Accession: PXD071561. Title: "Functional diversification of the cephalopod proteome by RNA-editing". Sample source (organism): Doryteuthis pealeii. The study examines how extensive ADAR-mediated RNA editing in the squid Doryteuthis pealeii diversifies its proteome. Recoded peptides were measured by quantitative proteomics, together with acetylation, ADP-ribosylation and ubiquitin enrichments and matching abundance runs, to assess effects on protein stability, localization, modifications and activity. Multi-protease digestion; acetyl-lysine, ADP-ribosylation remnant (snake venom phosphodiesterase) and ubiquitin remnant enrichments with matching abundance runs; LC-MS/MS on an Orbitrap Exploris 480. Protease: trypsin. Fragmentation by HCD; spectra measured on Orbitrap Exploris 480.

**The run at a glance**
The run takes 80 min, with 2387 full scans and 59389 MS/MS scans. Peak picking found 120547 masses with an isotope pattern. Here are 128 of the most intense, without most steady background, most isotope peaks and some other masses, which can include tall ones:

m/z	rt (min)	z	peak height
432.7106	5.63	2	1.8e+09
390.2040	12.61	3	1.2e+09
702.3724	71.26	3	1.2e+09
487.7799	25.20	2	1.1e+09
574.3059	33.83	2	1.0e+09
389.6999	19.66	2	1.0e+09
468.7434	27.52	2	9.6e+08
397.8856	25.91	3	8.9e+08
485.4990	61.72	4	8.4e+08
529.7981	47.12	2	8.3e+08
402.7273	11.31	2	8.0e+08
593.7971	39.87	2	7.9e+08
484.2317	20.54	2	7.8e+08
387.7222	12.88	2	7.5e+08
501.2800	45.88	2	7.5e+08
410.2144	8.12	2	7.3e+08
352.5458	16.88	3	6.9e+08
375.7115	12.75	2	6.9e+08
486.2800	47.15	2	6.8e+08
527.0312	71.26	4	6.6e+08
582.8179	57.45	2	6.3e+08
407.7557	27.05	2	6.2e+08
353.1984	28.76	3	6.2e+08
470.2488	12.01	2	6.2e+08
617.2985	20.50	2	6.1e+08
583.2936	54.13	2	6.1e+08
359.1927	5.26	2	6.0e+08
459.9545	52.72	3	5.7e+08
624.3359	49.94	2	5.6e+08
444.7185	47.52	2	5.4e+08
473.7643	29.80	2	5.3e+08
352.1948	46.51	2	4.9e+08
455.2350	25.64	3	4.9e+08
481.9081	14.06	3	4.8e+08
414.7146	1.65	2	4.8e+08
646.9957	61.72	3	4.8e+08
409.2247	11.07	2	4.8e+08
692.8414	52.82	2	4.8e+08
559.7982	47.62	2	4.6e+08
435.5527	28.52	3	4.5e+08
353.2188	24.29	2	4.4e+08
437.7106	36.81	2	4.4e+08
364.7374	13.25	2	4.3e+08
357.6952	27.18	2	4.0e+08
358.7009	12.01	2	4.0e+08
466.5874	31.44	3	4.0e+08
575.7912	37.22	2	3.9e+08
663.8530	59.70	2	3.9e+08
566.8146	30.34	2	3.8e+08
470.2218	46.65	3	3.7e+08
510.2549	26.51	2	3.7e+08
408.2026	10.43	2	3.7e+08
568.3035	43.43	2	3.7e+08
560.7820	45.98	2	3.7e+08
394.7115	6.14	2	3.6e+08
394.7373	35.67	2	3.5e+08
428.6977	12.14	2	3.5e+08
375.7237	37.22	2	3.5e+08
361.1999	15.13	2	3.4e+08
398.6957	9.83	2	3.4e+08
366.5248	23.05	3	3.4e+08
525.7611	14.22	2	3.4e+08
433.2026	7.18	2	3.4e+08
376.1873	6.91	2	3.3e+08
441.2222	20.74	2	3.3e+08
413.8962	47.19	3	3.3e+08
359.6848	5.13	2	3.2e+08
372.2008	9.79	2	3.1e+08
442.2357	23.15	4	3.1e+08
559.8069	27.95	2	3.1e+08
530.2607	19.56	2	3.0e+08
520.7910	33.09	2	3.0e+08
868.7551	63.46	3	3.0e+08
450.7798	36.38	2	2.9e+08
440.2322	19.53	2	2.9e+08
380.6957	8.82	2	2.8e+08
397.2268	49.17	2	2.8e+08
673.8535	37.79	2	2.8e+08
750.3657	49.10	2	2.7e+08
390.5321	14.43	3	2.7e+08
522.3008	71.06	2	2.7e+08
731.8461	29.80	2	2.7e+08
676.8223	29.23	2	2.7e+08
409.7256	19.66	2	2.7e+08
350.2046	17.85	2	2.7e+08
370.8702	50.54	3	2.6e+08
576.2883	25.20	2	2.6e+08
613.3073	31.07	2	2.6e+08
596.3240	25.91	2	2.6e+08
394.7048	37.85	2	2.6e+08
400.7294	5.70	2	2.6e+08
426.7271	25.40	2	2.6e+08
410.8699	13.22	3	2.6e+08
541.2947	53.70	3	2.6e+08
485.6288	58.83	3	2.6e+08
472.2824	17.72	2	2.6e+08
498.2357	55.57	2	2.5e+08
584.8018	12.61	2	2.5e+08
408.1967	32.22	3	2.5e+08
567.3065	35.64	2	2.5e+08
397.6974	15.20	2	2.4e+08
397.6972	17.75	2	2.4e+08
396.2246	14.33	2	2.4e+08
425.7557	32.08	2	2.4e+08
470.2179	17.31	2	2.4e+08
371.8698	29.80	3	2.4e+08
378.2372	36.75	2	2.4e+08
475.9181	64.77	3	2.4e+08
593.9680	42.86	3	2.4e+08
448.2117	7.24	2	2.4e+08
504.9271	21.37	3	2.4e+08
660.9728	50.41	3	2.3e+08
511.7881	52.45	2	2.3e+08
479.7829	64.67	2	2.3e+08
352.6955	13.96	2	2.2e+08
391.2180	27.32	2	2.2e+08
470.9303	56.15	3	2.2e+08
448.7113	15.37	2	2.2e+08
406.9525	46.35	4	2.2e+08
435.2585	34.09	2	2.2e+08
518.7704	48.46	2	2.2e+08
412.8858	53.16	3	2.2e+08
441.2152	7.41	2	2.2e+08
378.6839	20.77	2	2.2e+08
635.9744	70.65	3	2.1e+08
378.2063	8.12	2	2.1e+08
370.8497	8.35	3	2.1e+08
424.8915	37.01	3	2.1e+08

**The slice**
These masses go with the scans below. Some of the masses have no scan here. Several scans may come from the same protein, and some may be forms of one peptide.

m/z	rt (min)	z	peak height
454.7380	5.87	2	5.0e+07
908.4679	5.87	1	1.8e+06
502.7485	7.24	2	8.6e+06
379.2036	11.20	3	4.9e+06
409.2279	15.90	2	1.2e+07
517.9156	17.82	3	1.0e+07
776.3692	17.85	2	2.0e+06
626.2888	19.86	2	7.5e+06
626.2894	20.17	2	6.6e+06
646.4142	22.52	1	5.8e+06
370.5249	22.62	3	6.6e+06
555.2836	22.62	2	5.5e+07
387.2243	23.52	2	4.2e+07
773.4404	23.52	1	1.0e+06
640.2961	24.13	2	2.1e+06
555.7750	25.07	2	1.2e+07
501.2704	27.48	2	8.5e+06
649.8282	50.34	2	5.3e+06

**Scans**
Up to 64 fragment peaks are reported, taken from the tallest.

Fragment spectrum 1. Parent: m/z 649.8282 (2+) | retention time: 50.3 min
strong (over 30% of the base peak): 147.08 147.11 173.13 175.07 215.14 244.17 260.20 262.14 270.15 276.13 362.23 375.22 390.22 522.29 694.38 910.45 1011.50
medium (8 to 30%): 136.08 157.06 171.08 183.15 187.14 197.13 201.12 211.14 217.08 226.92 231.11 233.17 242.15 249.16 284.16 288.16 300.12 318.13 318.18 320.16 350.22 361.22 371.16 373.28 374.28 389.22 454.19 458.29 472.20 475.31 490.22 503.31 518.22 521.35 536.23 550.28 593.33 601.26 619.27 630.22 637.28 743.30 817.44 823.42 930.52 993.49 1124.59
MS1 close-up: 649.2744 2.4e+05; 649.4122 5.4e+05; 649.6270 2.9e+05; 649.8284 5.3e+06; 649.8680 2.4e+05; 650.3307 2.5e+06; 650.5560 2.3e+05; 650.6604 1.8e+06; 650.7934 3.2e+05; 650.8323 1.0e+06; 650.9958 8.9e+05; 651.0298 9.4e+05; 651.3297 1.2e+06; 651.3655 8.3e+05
Identified fragments:
| m/z | ion |
|---|---|
| 147.11 | y1 |
| 262.14 | y2 |
| 375.22 | y3 |
| 522.29 | y4 |
| 593.33 | y5 |
| 694.38 | y6 |
| 823.42 | y7 |
| 910.45 | y8 |
| 1011.50 | y9 |
| 1124.59 | y10 |
| 175.07 | b2 |
| 288.16 | b3 |
| 993.49 | y9-H2O |
| 157.06 | b2-H2O |
| 270.15 | b3-H2O |
| 147.08 | a2 |
| 173.13 | SI-CO internal |
| 187.14 | IT-CO internal |
| 197.13 | IT-H2O internal |
| 201.12 | SI internal |
| 215.14 | IT internal |
| 217.08 | SE internal |
| 300.12 | TSE-H2O internal |
| 318.13 | TSE internal |
| 320.16 | TAF internal |
Assignment: SSITSETAFIDK
Confidence: very strong, 99%
Protein: Neurofilament protein (NF220, Q25388, Doryteuthis pealeii)

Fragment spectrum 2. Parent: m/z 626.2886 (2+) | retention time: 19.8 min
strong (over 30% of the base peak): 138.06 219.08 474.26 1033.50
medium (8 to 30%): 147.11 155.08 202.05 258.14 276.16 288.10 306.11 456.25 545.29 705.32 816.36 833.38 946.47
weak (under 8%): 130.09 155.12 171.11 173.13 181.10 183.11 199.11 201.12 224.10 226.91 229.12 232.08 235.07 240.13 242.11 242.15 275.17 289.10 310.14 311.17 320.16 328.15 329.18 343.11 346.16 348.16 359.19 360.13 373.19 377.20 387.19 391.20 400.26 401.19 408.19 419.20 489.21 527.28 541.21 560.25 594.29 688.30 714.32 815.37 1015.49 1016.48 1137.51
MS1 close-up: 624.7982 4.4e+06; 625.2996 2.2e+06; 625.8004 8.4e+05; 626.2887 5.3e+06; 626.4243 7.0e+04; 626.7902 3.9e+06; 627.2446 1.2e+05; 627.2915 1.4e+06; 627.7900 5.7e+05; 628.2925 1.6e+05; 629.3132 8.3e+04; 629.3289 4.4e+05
Identified fragments:
| m/z | ion |
|---|---|
| 147.11 | y1 |
| 276.16 | y2 |
| 377.20 | y3 |
| 474.26 | y4 |
| 545.29 | y5 |
| 705.32 | y6 |
| 833.38 | y7 |
| 946.47 | y8 |
| 1033.50 | y9 |
| 219.08 | b2 |
| 306.11 | b3 |
| 419.20 | b4 |
| 130.09 | y1-NH3 |
| 258.14 | y2-H2O |
| 359.19 | y3-H2O |
| 456.25 | y4-H2O |
| 527.28 | y5-H2O |
| 688.30 | y6-NH3 |
| 815.37 | y7-H2O |
| 816.36 | y7-NH3 |
| 408.19 | y7-H2O(2+) |
| 1015.49 | y9-H2O |
| 1016.48 | y9-NH3 |
| 155.08 | b2-CH4SO |
| 242.11 | b3-CH4SO |
| 288.10 | b3-H2O |
| 401.19 | b4-H2O |
| 714.32 | b7-CH4SO |
| 391.20 | a4 |
| 594.29 | prec-CH4SO(2+) |
| 171.11 | PT-CO internal |
| 173.13 | SL-CO internal |
| 181.10 | PT-H2O internal |
| 183.11 | SL-H2O internal |
| 199.11 | PT internal |
| 201.12 | SL internal |
| 232.08 | C(+57.02)A internal |
| 235.07 | M(+15.99)S internal |
| 242.15 | LQ internal |
| 289.10 | QC(+57.02) internal |
| 310.14 | PTE-H2O internal |
| 311.17 | SLQ-H2O internal |
| 328.15 | PTE internal |
| 329.18 | SLQ internal |
| 348.16 | M(+15.99)SL internal |
| 360.13 | QC(+57.02)A internal |
| 489.21 | SLQC(+57.02) internal |
Assignment: AM(+15.99)SLQC(+57.02)APTEK
Confidence: very strong, 99%
Protein: Neurofilament protein (NF220, Q25388, Doryteuthis pealeii)

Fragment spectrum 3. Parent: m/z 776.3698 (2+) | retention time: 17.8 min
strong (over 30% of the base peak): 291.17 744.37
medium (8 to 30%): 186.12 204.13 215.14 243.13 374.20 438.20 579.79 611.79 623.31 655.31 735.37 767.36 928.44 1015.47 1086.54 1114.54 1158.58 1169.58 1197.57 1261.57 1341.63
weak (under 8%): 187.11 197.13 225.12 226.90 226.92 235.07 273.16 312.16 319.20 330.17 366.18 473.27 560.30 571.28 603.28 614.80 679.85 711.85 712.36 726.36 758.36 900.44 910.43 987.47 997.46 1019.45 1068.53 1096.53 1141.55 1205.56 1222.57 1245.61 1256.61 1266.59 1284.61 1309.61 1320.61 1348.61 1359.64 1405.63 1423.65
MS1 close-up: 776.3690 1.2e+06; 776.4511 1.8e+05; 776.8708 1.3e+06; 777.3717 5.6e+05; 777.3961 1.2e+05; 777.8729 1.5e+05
Identified fragments:
| m/z | ion |
|---|---|
| 204.13 | y2 |
| 291.17 | y3 |
| 438.20 | y4 |
| 1222.57 | y11 |
| 611.79 | y11(2+) |
| 1309.61 | y12 |
| 655.31 | y12(2+) |
| 711.85 | y13(2+) |
| 243.13 | b2 |
| 330.17 | b3 |
| 712.36 | b6 |
| 928.44 | b8 |
| 1015.47 | b9 |
| 1114.54 | b10 |
| 1261.57 | b11 |
| 1348.61 | b12 |
| 1405.63 | b13 |
| 186.12 | y2-H2O |
| 187.11 | y2-NH3 |
| 273.16 | y3-H2O |
| 374.20 | y4-CH4SO |
| 473.27 | y5-CH4SO |
| 560.30 | y6-CH4SO |
| 1158.58 | y11-CH4SO |
| 1205.56 | y11-NH3 |
| 579.79 | y11-CH4SO(2+) |
| 603.28 | y11-NH3(2+) |
| 1245.61 | y12-CH4SO |
| 623.31 | y12-CH4SO(2+) |
| 679.85 | y13-CH4SO(2+) |
| 225.12 | b2-H2O |
| 312.16 | b3-H2O |
| 910.43 | b8-H2O |
| 997.46 | b9-H2O |
| 1096.53 | b10-H2O |
| 1197.57 | b11-CH4SO |
| 1284.61 | b12-CH4SO |
| 1341.63 | b13-CH4SO |
| 215.14 | a2 |
| 900.44 | a8 |
| 987.47 | a9 |
| 1086.54 | a10 |
| 1320.61 | a12 |
| 744.37 | prec-CH4SO(2+) |
| 767.36 | prec-H2O(2+) |
| 235.07 | M(+15.99)S internal |
Assignment: ELSPERSESVM(+15.99)SGK
Confidence: very strong, 99%
Protein: Neurofilament protein (NF220, Q25388, Doryteuthis pealeii)

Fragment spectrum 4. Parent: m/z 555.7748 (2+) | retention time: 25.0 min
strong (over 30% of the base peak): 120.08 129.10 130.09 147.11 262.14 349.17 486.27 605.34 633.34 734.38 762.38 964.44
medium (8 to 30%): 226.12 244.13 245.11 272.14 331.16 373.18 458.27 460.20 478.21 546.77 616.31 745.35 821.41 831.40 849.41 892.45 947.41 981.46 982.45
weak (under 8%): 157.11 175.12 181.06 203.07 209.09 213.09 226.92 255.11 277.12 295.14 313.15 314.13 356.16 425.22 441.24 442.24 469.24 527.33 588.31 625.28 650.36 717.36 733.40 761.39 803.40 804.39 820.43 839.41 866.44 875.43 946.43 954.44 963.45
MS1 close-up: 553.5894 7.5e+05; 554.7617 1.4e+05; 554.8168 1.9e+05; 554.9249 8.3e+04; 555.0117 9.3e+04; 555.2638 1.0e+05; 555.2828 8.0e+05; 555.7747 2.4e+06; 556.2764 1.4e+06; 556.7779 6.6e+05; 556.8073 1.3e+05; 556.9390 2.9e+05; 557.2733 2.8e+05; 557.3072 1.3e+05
Identified fragments:
| m/z | ion |
|---|---|
| 147.11 | y1 |
| 262.14 | y2 |
| 349.17 | y3 |
| 478.21 | y4 |
| 625.28 | y5 |
| 839.41 | y7 |
| 954.44 | y8 |
| 272.14 | b2 |
| 373.18 | b3 |
| 486.27 | b4 |
| 633.34 | b5 |
| 762.38 | b6 |
| 849.41 | b7 |
| 964.44 | b8 |
| 129.10 | y1-H2O |
| 130.09 | y1-NH3 |
| 244.13 | y2-H2O |
| 245.11 | y2-NH3 |
| 331.16 | y3-H2O |
| 460.20 | y4-H2O |
| 255.11 | b2-NH3 |
| 356.16 | b3-NH3 |
| 469.24 | b4-NH3 |
| 616.31 | b5-NH3 |
| 745.35 | b6-NH3 |
| 831.40 | b7-H2O |
| 946.43 | b8-H2O |
| 947.41 | b8-NH3 |
| 458.27 | a4 |
| 605.34 | a5 |
| 734.38 | a6 |
| 821.41 | a7 |
| 546.77 | prec-H2O(2+) |
| 203.07 | SD internal |
| 277.12 | FQ(+0.98) internal |
| 120.08 | Imm-F |
Assignment: RDTLFQ(+0.98)SDK
Confidence: very strong, 99%
Protein: Neurofilament protein (NF220, Q25388, Doryteuthis pealeii)

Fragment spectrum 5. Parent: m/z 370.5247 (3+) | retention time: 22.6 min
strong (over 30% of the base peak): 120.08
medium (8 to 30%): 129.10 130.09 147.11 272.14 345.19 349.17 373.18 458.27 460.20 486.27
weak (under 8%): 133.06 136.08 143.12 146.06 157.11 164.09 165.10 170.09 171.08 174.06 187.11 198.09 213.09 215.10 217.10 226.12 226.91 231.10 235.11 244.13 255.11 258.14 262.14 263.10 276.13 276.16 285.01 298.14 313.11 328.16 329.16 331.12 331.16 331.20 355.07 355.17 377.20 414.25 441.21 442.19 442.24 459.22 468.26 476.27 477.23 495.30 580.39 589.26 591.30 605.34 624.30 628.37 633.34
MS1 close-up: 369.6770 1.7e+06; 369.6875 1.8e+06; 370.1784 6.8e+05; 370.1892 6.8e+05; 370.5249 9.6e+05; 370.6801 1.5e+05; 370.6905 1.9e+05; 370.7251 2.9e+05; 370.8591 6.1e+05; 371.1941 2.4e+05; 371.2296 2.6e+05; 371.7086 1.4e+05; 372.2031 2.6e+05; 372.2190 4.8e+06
Compared with scan 4, the neutral mass is about 0.98 Da lighter. The peaks in common include scan 4's b2, b3, b4, b5, y1, y2 and y3. Moved by the same mass: that scan's y4 to 477.23, y5 to 624.30.
Identified fragments:
| m/z | ion |
|---|---|
| 147.11 | y1 |
| 262.14 | y2 |
| 349.17 | y3 |
| 477.23 | y4 |
| 624.30 | y5 |
| 272.14 | b2 |
| 373.18 | b3 |
| 486.27 | b4 |
| 633.34 | b5 |
| 129.10 | y1-H2O |
| 130.09 | y1-NH3 |
| 244.13 | y2-H2O |
| 331.16 | y3-H2O |
| 459.22 | y4-H2O |
| 460.20 | y4-NH3 |
| 255.11 | b2-NH3 |
| 355.17 | b3-H2O |
| 468.26 | b4-H2O |
| 345.19 | a3 |
| 458.27 | a4 |
| 605.34 | a5 |
| 276.13 | FQ internal |
| 313.11 | QSD-H2O internal |
| 331.12 | QSD internal |
| 120.08 | Imm-F |
Assignment: RDTLFQSDK
Confidence: very strong, 99%
Protein: Neurofilament protein (NF220, Q25388, Doryteuthis pealeii)

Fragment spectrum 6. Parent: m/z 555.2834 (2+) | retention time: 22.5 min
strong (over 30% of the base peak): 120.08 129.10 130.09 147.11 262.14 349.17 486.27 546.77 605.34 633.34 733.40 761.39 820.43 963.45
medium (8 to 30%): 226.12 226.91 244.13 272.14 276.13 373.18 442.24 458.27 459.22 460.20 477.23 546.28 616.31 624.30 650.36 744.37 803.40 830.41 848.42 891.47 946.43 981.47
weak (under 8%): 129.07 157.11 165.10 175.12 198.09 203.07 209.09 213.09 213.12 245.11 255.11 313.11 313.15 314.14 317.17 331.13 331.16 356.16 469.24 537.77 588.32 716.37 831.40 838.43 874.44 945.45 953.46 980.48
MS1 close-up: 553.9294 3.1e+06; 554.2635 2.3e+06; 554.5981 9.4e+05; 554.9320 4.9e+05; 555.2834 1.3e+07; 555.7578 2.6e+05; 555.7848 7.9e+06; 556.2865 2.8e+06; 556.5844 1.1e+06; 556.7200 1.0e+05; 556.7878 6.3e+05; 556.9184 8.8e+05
The same neutral mass as scan 5, in a different charge state and at about the same time. Shared peaks include that scan's b3, b4, b5, y1, y2, y3, y4 and y5.
Identified fragments:
| m/z | ion |
|---|---|
| 147.11 | y1 |
| 262.14 | y2 |
| 349.17 | y3 |
| 477.23 | y4 |
| 624.30 | y5 |
| 838.43 | y7 |
| 953.46 | y8 |
| 272.14 | b2 |
| 373.18 | b3 |
| 486.27 | b4 |
| 633.34 | b5 |
| 317.17 | b5(2+) |
| 761.39 | b6 |
| 848.42 | b7 |
| 963.45 | b8 |
| 129.10 | y1-H2O |
| 130.09 | y1-NH3 |
| 244.13 | y2-H2O |
| 245.11 | y2-NH3 |
| 331.16 | y3-H2O |
| 459.22 | y4-H2O |
| 460.20 | y4-NH3 |
| 255.11 | b2-NH3 |
| 356.16 | b3-NH3 |
| 469.24 | b4-NH3 |
| 616.31 | b5-NH3 |
| 744.37 | b6-NH3 |
| 830.41 | b7-H2O |
| 831.40 | b7-NH3 |
| 945.45 | b8-H2O |
| 946.43 | b8-NH3 |
| 458.27 | a4 |
| 605.34 | a5 |
| 733.40 | a6 |
| 820.43 | a7 |
| 546.28 | prec-H2O(2+) |
| 546.77 | prec-NH3(2+) |
| 203.07 | SD internal |
| 276.13 | FQ internal |
| 313.11 | QSD-H2O internal |
| 331.13 | QSD internal |
| 120.08 | Imm-F |
Assignment: RDTLFQSDK
Confidence: very strong, 99%
Protein: Neurofilament protein (NF220, Q25388, Doryteuthis pealeii)

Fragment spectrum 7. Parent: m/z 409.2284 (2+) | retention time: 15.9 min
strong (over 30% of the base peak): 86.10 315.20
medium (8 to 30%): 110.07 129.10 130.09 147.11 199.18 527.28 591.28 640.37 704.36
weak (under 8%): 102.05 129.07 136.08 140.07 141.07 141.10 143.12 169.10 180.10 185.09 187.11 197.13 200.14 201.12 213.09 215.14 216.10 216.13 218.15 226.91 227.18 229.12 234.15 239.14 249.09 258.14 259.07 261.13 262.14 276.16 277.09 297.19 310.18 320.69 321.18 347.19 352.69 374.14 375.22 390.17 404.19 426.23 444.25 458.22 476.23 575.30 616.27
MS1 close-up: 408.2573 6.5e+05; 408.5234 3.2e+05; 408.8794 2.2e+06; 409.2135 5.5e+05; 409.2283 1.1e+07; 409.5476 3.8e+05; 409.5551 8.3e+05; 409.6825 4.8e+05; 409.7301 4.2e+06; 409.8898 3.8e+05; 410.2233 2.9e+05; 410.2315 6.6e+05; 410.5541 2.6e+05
Identified fragments:
| m/z | ion |
|---|---|
| 147.11 | y1 |
| 218.15 | y2 |
| 315.20 | y3 |
| 444.25 | y4 |
| 591.28 | y5 |
| 704.36 | y6 |
| 352.69 | y6(2+) |
| 227.18 | b2 |
| 129.10 | y1-H2O |
| 130.09 | y1-NH3 |
| 200.14 | y2-H2O |
| 201.12 | y2-NH3 |
| 297.19 | y3-H2O |
| 426.23 | y4-H2O |
| 527.28 | y5-CH4SO |
| 640.37 | y6-CH4SO |
| 320.69 | y6-CH4SO(2+) |
| 199.18 | a2 |
| 141.10 | PA-CO internal |
| 169.10 | PA internal |
| 249.09 | M(+15.99)E-CO internal |
| 259.07 | M(+15.99)E-H2O internal |
| 261.13 | IM(+15.99) internal |
| 277.09 | M(+15.99)E internal |
| 374.14 | M(+15.99)EP internal |
| 390.17 | IM(+15.99)E internal |
| 86.10 | Imm-L/I |
| 102.05 | Imm-E |
Assignment: IIM(+15.99)EPAK
Confidence: very strong, 99%
Protein: Neurofilament protein (NF220, Q25388, Doryteuthis pealeii)

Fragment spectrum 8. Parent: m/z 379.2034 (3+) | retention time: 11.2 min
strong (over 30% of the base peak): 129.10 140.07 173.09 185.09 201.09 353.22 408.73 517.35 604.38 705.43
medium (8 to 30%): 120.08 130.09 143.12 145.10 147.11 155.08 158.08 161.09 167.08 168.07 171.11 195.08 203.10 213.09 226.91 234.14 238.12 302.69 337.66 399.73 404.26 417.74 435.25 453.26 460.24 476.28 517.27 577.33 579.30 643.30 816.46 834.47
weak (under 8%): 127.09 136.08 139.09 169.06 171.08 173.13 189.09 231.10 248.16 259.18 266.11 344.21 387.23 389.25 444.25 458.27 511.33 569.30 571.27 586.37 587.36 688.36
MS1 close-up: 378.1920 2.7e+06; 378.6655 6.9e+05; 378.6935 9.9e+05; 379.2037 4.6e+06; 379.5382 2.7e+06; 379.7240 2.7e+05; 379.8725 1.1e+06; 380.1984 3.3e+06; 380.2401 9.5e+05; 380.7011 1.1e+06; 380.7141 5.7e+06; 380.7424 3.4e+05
Identified fragments:
| m/z | ion |
|---|---|
| 147.11 | y1 |
| 834.47 | y7 |
| 417.74 | y7(2+) |
| 453.26 | y8(2+) |
| 231.10 | b2 |
| 129.10 | y1-H2O |
| 130.09 | y1-NH3 |
| 816.46 | y7-H2O |
| 408.73 | y7-H2O(2+) |
| 444.25 | y8-H2O(2+) |
| 213.09 | b2-H2O |
| 203.10 | a2 |
| 120.08 | Imm-F |
Assignment: ETAFIDKSPK
Confidence: very weak, 30%
Other possibilities: ATVERMGLMK - very weak, 5%
The evidence is split between these peptides.
Protein: Neurofilament protein (NF220, Q25388, Doryteuthis pealeii), if the peptide is right

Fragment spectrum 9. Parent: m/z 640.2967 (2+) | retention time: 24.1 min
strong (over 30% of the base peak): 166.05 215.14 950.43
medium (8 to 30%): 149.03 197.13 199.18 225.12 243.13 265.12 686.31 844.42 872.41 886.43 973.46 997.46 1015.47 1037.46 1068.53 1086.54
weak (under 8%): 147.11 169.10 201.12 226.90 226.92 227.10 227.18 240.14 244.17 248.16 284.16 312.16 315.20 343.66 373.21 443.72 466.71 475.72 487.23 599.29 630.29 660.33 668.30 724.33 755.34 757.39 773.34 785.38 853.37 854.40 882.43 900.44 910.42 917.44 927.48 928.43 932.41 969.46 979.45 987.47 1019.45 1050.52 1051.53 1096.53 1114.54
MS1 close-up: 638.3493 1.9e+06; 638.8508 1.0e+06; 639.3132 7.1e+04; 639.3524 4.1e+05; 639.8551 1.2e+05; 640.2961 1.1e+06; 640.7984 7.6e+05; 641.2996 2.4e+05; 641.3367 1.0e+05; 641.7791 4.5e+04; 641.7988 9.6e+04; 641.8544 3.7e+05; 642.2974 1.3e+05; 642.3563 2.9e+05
Against scan 3, this peptide measures about 272.15 Da lighter. The peaks in common include that scan's b2, b8, b9 and b10. Moved by the same mass, divided by the ion's charge: scan 3's y4 to 166.05 (y1 here), y11 to 950.43 (y8 here), y11(2+) to 475.72 (y8(2+) here), y12 to 1037.46 (y9 here).
Identified fragments:
| m/z | ion |
|---|---|
| 166.05 | y1 |
| 265.12 | y2 |
| 724.33 | y6 |
| 853.37 | y7 |
| 950.43 | y8 |
| 475.72 | y8(2+) |
| 1037.46 | y9 |
| 243.13 | b2 |
| 928.43 | b8 |
| 1015.47 | b9 |
| 1114.54 | b10 |
| 201.12 | y2-CH4SO |
| 660.33 | y6-CH4SO |
| 886.43 | y8-CH4SO |
| 932.41 | y8-H2O |
| 443.72 | y8-CH4SO(2+) |
| 466.71 | y8-H2O(2+) |
| 973.46 | y9-CH4SO |
| 1019.45 | y9-H2O |
| 225.12 | b2-H2O |
| 312.16 | b3-H2O |
| 910.42 | b8-H2O |
| 997.46 | b9-H2O |
| 1096.53 | b10-H2O |
| 215.14 | a2 |
| 900.44 | a8 |
| 987.47 | a9 |
| 1086.54 | a10 |
| 227.10 | PE internal |
| 686.31 | PERSES internal |
Assignment: ELSPERSESVM(+15.99)
Confidence: very strong, 99%
Protein: Neurofilament protein (NF220, Q25388, Doryteuthis pealeii)

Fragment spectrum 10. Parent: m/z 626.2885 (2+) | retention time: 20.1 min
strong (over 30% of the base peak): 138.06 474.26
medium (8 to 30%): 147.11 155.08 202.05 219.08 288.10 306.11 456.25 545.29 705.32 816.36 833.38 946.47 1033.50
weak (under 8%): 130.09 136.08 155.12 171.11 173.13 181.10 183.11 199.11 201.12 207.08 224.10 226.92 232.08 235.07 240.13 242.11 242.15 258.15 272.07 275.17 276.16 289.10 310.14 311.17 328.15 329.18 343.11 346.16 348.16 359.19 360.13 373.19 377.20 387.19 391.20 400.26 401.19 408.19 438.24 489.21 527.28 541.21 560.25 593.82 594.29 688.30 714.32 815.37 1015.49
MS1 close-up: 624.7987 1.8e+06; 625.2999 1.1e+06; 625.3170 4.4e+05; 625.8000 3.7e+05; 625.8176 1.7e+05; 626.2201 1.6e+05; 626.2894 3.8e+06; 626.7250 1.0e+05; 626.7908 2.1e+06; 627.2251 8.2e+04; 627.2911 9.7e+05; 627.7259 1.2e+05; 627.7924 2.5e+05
The same precursor as scan 2 and at about the same time. Recurring here: scan 2's y2, y3, y4, y5, y6, y7, y8 and y9.
Identified fragments:
| m/z | ion |
|---|---|
| 147.11 | y1 |
| 276.16 | y2 |
| 377.20 | y3 |
| 474.26 | y4 |
| 545.29 | y5 |
| 705.32 | y6 |
| 833.38 | y7 |
| 946.47 | y8 |
| 1033.50 | y9 |
| 219.08 | b2 |
| 306.11 | b3 |
| 130.09 | y1-NH3 |
| 258.15 | y2-H2O |
| 359.19 | y3-H2O |
| 456.25 | y4-H2O |
| 527.28 | y5-H2O |
| 688.30 | y6-NH3 |
| 815.37 | y7-H2O |
| 816.36 | y7-NH3 |
| 408.19 | y7-H2O(2+) |
| 1015.49 | y9-H2O |
| 155.08 | b2-CH4SO |
| 242.11 | b3-CH4SO |
| 288.10 | b3-H2O |
| 401.19 | b4-H2O |
| 714.32 | b7-CH4SO |
| 594.29 | prec-CH4SO(2+) |
| 171.11 | PT-CO internal |
| 173.13 | SL-CO internal |
| 181.10 | PT-H2O internal |
| 183.11 | SL-H2O internal |
| 199.11 | PT internal |
| 201.12 | SL internal |
| 207.08 | M(+15.99)S-CO internal |
| 232.08 | C(+57.02)A internal |
| 235.07 | M(+15.99)S internal |
| 242.15 | LQ internal |
| 289.10 | QC(+57.02) internal |
| 310.14 | PTE-H2O internal |
| 311.17 | SLQ-H2O internal |
| 328.15 | PTE internal |
| 329.18 | SLQ internal |
| 348.16 | M(+15.99)SL internal |
| 360.13 | QC(+57.02)A internal |
| 489.21 | SLQC(+57.02) internal |
Assignment: AM(+15.99)SLQC(+57.02)APTEK
Confidence: very strong, 99%
Protein: Neurofilament protein (NF220, Q25388, Doryteuthis pealeii)

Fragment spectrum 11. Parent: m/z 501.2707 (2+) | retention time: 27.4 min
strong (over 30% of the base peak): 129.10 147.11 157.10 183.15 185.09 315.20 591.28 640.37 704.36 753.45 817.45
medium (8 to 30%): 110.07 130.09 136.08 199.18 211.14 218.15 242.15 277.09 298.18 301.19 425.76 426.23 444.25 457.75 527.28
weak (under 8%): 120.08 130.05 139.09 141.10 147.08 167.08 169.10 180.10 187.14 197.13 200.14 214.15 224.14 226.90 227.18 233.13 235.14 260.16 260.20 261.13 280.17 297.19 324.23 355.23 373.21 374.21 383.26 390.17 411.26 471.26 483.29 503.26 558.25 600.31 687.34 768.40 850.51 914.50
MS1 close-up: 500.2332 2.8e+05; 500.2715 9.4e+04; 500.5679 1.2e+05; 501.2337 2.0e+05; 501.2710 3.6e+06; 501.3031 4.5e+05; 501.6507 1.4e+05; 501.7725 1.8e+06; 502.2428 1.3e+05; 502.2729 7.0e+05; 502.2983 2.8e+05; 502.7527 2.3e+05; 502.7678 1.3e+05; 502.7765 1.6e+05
Compared with scan 7, the neutral mass is about 184.08 Da heavier. The peaks in common include scan 7's y1, y2, y3, y4, y5 and y6. Shifted by that mass: that scan's b2 to 411.26 (b4 here).
Identified fragments:
| m/z | ion |
|---|---|
| 147.11 | y1 |
| 218.15 | y2 |
| 315.20 | y3 |
| 444.25 | y4 |
| 591.28 | y5 |
| 704.36 | y6 |
| 817.45 | y7 |
| 914.50 | y8 |
| 457.75 | y8(2+) |
| 185.09 | b2 |
| 298.18 | b3 |
| 411.26 | b4 |
| 687.34 | b6 |
| 129.10 | y1-H2O |
| 130.09 | y1-NH3 |
| 200.14 | y2-H2O |
| 297.19 | y3-H2O |
| 426.23 | y4-H2O |
| 527.28 | y5-CH4SO |
| 640.37 | y6-CH4SO |
| 753.45 | y7-CH4SO |
| 850.51 | y8-CH4SO |
| 425.76 | y8-CH4SO(2+) |
| 167.08 | b2-H2O |
| 280.17 | b3-H2O |
| 157.10 | a2 |
| 383.26 | a4 |
| 141.10 | PA-CO internal |
| 169.10 | PA internal |
| 183.15 | PI-CO internal |
| 199.18 | II-CO internal |
| 211.14 | PI internal |
| 227.18 | II internal |
| 233.13 | IM(+15.99)-CO internal |
| 261.13 | IM(+15.99) internal |
| 277.09 | M(+15.99)E internal |
| 324.23 | PII internal |
| 374.21 | IIM(+15.99) internal |
| 390.17 | IM(+15.99)E internal |
| 471.26 | PIIM(+15.99) internal |
| 503.26 | IIM(+15.99)E internal |
| 600.31 | PIIM(+15.99)E internal |
Assignment: SPIIM(+15.99)EPAK
Confidence: very strong, 99%
Protein: Neurofilament protein (NF220, Q25388, Doryteuthis pealeii)

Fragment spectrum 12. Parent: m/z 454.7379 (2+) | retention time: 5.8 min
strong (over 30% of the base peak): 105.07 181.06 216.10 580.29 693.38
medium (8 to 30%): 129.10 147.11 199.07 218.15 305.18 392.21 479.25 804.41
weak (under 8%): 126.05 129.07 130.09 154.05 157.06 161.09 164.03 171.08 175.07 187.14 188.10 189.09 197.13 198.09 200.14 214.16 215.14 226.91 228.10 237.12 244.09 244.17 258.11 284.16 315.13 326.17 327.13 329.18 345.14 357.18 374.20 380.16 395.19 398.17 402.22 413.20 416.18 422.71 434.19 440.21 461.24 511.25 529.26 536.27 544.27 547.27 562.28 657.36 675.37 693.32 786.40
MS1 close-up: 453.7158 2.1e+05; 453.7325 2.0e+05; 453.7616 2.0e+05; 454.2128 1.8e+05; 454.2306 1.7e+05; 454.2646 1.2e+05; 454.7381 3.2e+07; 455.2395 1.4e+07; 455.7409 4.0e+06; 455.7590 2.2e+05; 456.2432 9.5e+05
Identified fragments:
| m/z | ion |
|---|---|
| 147.11 | y1 |
| 218.15 | y2 |
| 305.18 | y3 |
| 392.21 | y4 |
| 479.25 | y5 |
| 580.29 | y6 |
| 693.38 | y7 |
| 216.10 | b2 |
| 329.18 | b3 |
| 129.10 | y1-H2O |
| 130.09 | y1-NH3 |
| 200.14 | y2-H2O |
| 374.20 | y4-H2O |
| 461.24 | y5-H2O |
| 562.28 | y6-H2O |
| 675.37 | y7-H2O |
| 804.41 | y8-NH3 |
| 402.22 | y8-H2O(2+) |
| 198.09 | b2-H2O |
| 199.07 | b2-NH3 |
| 413.20 | b4-NH3 |
| 188.10 | a2 |
| 157.06 | SS-H2O internal |
| 161.09 | TS-CO internal |
| 171.08 | TS-H2O internal |
| 175.07 | SS internal |
| 187.14 | IT-CO internal |
| 189.09 | TS internal |
| 197.13 | IT-H2O internal |
| 215.14 | IT internal |
Assignment: SQITSSSAK
Confidence: very strong, 99%
Protein: Neurofilament protein (NF220, Q25388, Doryteuthis pealeii)

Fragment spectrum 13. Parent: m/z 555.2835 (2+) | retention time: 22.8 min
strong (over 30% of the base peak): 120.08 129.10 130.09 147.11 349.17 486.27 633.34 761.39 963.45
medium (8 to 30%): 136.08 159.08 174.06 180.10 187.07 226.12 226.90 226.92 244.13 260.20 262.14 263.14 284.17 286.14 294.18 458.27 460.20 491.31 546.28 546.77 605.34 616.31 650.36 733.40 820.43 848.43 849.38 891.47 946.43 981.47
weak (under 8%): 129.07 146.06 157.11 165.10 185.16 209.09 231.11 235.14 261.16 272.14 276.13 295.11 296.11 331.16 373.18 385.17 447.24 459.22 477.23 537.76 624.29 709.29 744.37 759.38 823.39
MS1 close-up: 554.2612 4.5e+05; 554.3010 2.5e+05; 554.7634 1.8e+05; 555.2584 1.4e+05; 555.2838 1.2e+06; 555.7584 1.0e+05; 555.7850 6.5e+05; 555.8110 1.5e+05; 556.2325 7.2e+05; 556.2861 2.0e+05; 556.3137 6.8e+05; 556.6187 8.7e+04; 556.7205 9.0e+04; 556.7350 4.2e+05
The same neutral mass as scan 5, in a different charge state and at about the same time. The peaks in common include that scan's b3, b4, b5, y1, y2, y3, y4 and y5.
Identified fragments:
| m/z | ion |
|---|---|
| 147.11 | y1 |
| 262.14 | y2 |
| 349.17 | y3 |
| 477.23 | y4 |
| 624.29 | y5 |
| 272.14 | b2 |
| 373.18 | b3 |
| 486.27 | b4 |
| 633.34 | b5 |
| 761.39 | b6 |
| 848.43 | b7 |
| 963.45 | b8 |
| 129.10 | y1-H2O |
| 130.09 | y1-NH3 |
| 244.13 | y2-H2O |
| 331.16 | y3-H2O |
| 459.22 | y4-H2O |
| 460.20 | y4-NH3 |
| 616.31 | b5-NH3 |
| 744.37 | b6-NH3 |
| 946.43 | b8-NH3 |
| 458.27 | a4 |
| 605.34 | a5 |
| 733.40 | a6 |
| 820.43 | a7 |
| 546.28 | prec-H2O(2+) |
| 546.77 | prec-NH3(2+) |
| 276.13 | FQ internal |
| 120.08 | Imm-F |
Assignment: RDTLFQSDK
Confidence: very strong, 99%
Protein: Neurofilament protein (NF220, Q25388, Doryteuthis pealeii)

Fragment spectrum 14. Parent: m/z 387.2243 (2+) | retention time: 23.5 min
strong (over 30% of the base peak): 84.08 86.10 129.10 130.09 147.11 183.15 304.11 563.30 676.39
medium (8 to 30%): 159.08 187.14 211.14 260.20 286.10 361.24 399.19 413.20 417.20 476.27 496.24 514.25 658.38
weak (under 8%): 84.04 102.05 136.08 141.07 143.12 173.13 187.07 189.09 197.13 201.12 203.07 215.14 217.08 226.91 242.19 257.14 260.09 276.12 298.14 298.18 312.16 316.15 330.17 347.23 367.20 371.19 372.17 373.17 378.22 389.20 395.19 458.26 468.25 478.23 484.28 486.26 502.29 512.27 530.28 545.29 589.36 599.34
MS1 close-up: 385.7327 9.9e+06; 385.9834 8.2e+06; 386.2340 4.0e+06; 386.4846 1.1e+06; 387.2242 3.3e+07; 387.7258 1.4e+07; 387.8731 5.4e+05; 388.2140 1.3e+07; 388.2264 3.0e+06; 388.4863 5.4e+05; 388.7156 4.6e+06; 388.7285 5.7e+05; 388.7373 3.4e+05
Identified fragments:
| m/z | ion |
|---|---|
| 147.11 | y1 |
| 260.20 | y2 |
| 361.24 | y3 |
| 476.27 | y4 |
| 563.30 | y5 |
| 676.39 | y6 |
| 211.14 | b2 |
| 298.18 | b3 |
| 413.20 | b4 |
| 514.25 | b5 |
| 129.10 | y1-H2O |
| 130.09 | y1-NH3 |
| 242.19 | y2-H2O |
| 458.26 | y4-H2O |
| 545.29 | y5-H2O |
| 658.38 | y6-H2O |
| 395.19 | b4-H2O |
| 496.24 | b5-H2O |
| 183.15 | a2 |
| 486.26 | a5 |
| 378.22 | prec-H2O(2+) |
| 173.13 | LS-CO internal |
| 187.14 | TI-CO internal |
| 189.09 | DT-CO internal |
| 197.13 | TI-H2O internal |
| 201.12 | LS internal |
| 203.07 | SD internal |
| 215.14 | TI internal |
| 217.08 | DT internal |
| 286.10 | SDT-H2O internal |
| 298.14 | LSD-H2O internal |
| 304.11 | SDT internal |
| 312.16 | DTI-H2O internal |
| 316.15 | LSD internal |
| 330.17 | DTI internal |
| 417.20 | LSDT internal |
| 84.08 | Imm-K-NH3 |
| 86.10 | Imm-L/I |
Assignment: PLSDTIK
Confidence: very strong, 99%
Protein: Neurofilament protein (NF220, Q25388, Doryteuthis pealeii)

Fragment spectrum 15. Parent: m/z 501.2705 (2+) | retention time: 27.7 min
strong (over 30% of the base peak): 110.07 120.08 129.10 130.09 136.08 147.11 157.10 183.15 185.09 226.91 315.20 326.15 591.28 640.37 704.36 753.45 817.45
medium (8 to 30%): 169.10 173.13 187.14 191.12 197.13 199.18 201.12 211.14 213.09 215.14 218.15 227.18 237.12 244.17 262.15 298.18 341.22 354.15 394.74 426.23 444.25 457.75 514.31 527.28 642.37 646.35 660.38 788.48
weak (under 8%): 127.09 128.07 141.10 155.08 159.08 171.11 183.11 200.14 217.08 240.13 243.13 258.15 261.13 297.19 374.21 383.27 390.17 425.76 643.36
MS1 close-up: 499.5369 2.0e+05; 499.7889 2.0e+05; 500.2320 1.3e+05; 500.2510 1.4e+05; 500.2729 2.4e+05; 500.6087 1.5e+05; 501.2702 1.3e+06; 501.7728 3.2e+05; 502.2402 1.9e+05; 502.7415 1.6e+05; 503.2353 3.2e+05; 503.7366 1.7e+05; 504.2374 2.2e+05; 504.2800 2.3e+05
The same precursor as scan 11 and at about the same time. The peaks in common include scan 11's y1, y2, y3, y4, y5, y6, y7 and y8(2+).
Identified fragments:
| m/z | ion |
|---|---|
| 147.11 | y1 |
| 218.15 | y2 |
| 315.20 | y3 |
| 444.25 | y4 |
| 591.28 | y5 |
| 704.36 | y6 |
| 817.45 | y7 |
| 457.75 | y8(2+) |
| 185.09 | b2 |
| 298.18 | b3 |
| 129.10 | y1-H2O |
| 130.09 | y1-NH3 |
| 200.14 | y2-H2O |
| 201.12 | y2-NH3 |
| 297.19 | y3-H2O |
| 426.23 | y4-H2O |
| 527.28 | y5-CH4SO |
| 640.37 | y6-CH4SO |
| 753.45 | y7-CH4SO |
| 425.76 | y8-CH4SO(2+) |
| 157.10 | a2 |
| 141.10 | PA-CO internal |
| 169.10 | PA internal |
| 183.15 | PI-CO internal |
| 199.18 | II-CO internal |
| 211.14 | PI internal |
| 227.18 | II internal |
| 261.13 | IM(+15.99) internal |
| 374.21 | IIM(+15.99) internal |
| 390.17 | IM(+15.99)E internal |
Assignment: SPIIM(+15.99)EPAK
Confidence: very strong, 99%
Protein: Neurofilament protein (NF220, Q25388, Doryteuthis pealeii)

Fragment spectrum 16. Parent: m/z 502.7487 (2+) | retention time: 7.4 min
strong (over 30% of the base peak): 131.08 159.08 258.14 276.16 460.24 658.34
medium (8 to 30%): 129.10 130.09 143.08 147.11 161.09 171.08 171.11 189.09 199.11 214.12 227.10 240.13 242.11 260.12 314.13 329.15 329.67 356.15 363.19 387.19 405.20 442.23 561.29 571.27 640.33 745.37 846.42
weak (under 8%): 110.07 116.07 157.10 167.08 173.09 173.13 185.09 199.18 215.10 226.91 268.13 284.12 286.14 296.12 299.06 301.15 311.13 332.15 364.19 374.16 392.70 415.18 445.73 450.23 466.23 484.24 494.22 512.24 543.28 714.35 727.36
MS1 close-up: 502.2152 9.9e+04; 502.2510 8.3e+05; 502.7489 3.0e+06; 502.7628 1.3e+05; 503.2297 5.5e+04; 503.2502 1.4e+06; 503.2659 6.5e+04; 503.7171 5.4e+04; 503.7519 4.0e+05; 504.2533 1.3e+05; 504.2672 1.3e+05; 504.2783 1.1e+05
Identified fragments:
| m/z | ion |
|---|---|
| 147.11 | y1 |
| 276.16 | y2 |
| 363.19 | y3 |
| 460.24 | y4 |
| 561.29 | y5 |
| 658.34 | y6 |
| 329.67 | y6(2+) |
| 745.37 | y7 |
| 846.42 | y8 |
| 159.08 | b2 |
| 260.12 | b3 |
| 129.10 | y1-H2O |
| 130.09 | y1-NH3 |
| 258.14 | y2-H2O |
| 442.23 | y4-H2O |
| 543.28 | y5-H2O |
| 640.33 | y6-H2O |
| 727.36 | y7-H2O |
| 364.19 | y7-H2O(2+) |
| 450.23 | y9-H2O(2+) |
| 242.11 | b3-H2O |
| 329.15 | b4-H2O |
| 131.08 | a2 |
| 157.10 | SP-CO internal |
| 161.09 | TS-CO internal |
| 167.08 | SP-H2O internal |
| 171.08 | TS-H2O internal |
| 171.11 | PT-CO internal |
| 173.09 | AT internal |
| 185.09 | SP internal |
| 189.09 | TS internal |
| 199.11 | PT internal |
| 268.13 | TSP-H2O internal |
| 286.14 | TSP internal |
| 296.12 | PSE-H2O internal |
| 314.13 | PSE internal |
| 387.19 | TSPT internal |
| 415.18 | TPSE internal |
| 512.24 | PTPSE internal |
Assignment: SATSPTPSEK
Confidence: very strong, 99%
Protein: Neurofilament protein (NF220, Q25388, Doryteuthis pealeii)

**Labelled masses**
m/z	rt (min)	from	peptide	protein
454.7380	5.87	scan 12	SQITSSSAK	NF220
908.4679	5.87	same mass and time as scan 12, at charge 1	SQITSSSAK	NF220
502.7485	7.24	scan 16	SATSPTPSEK	NF220
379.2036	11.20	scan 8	ETAFIDKSPK (only a guess)	NF220, if the peptide is right
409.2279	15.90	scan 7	IIM(+15.99)EPAK	NF220
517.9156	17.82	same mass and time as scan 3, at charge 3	ELSPERSESVM(+15.99)SGK	NF220
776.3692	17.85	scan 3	ELSPERSESVM(+15.99)SGK	NF220
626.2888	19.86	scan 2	AM(+15.99)SLQC(+57.02)APTEK	NF220
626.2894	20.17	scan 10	AM(+15.99)SLQC(+57.02)APTEK	NF220
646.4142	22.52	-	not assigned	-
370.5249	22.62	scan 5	RDTLFQSDK	NF220
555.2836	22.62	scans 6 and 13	RDTLFQSDK	NF220
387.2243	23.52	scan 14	PLSDTIK	NF220
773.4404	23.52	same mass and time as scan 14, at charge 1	PLSDTIK	NF220
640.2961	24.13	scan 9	ELSPERSESVM(+15.99)	NF220
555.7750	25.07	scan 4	RDTLFQ(+0.98)SDK	NF220
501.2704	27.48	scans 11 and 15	SPIIM(+15.99)EPAK	NF220
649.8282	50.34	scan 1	SSITSETAFIDK	NF220

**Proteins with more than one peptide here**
- Scans 1, 2, 3, 4, 5, 6, 7, 9, 10, 11, 12, 13, 14, 15 and 16: 10 peptides of Neurofilament protein (NF220, Q25388, Doryteuthis pealeii). These scans cover residues 633-644, 653-661, 671-688, 803-811, 820-842 and 855-864 of its 1200 residues. Scan 8 may belong here too.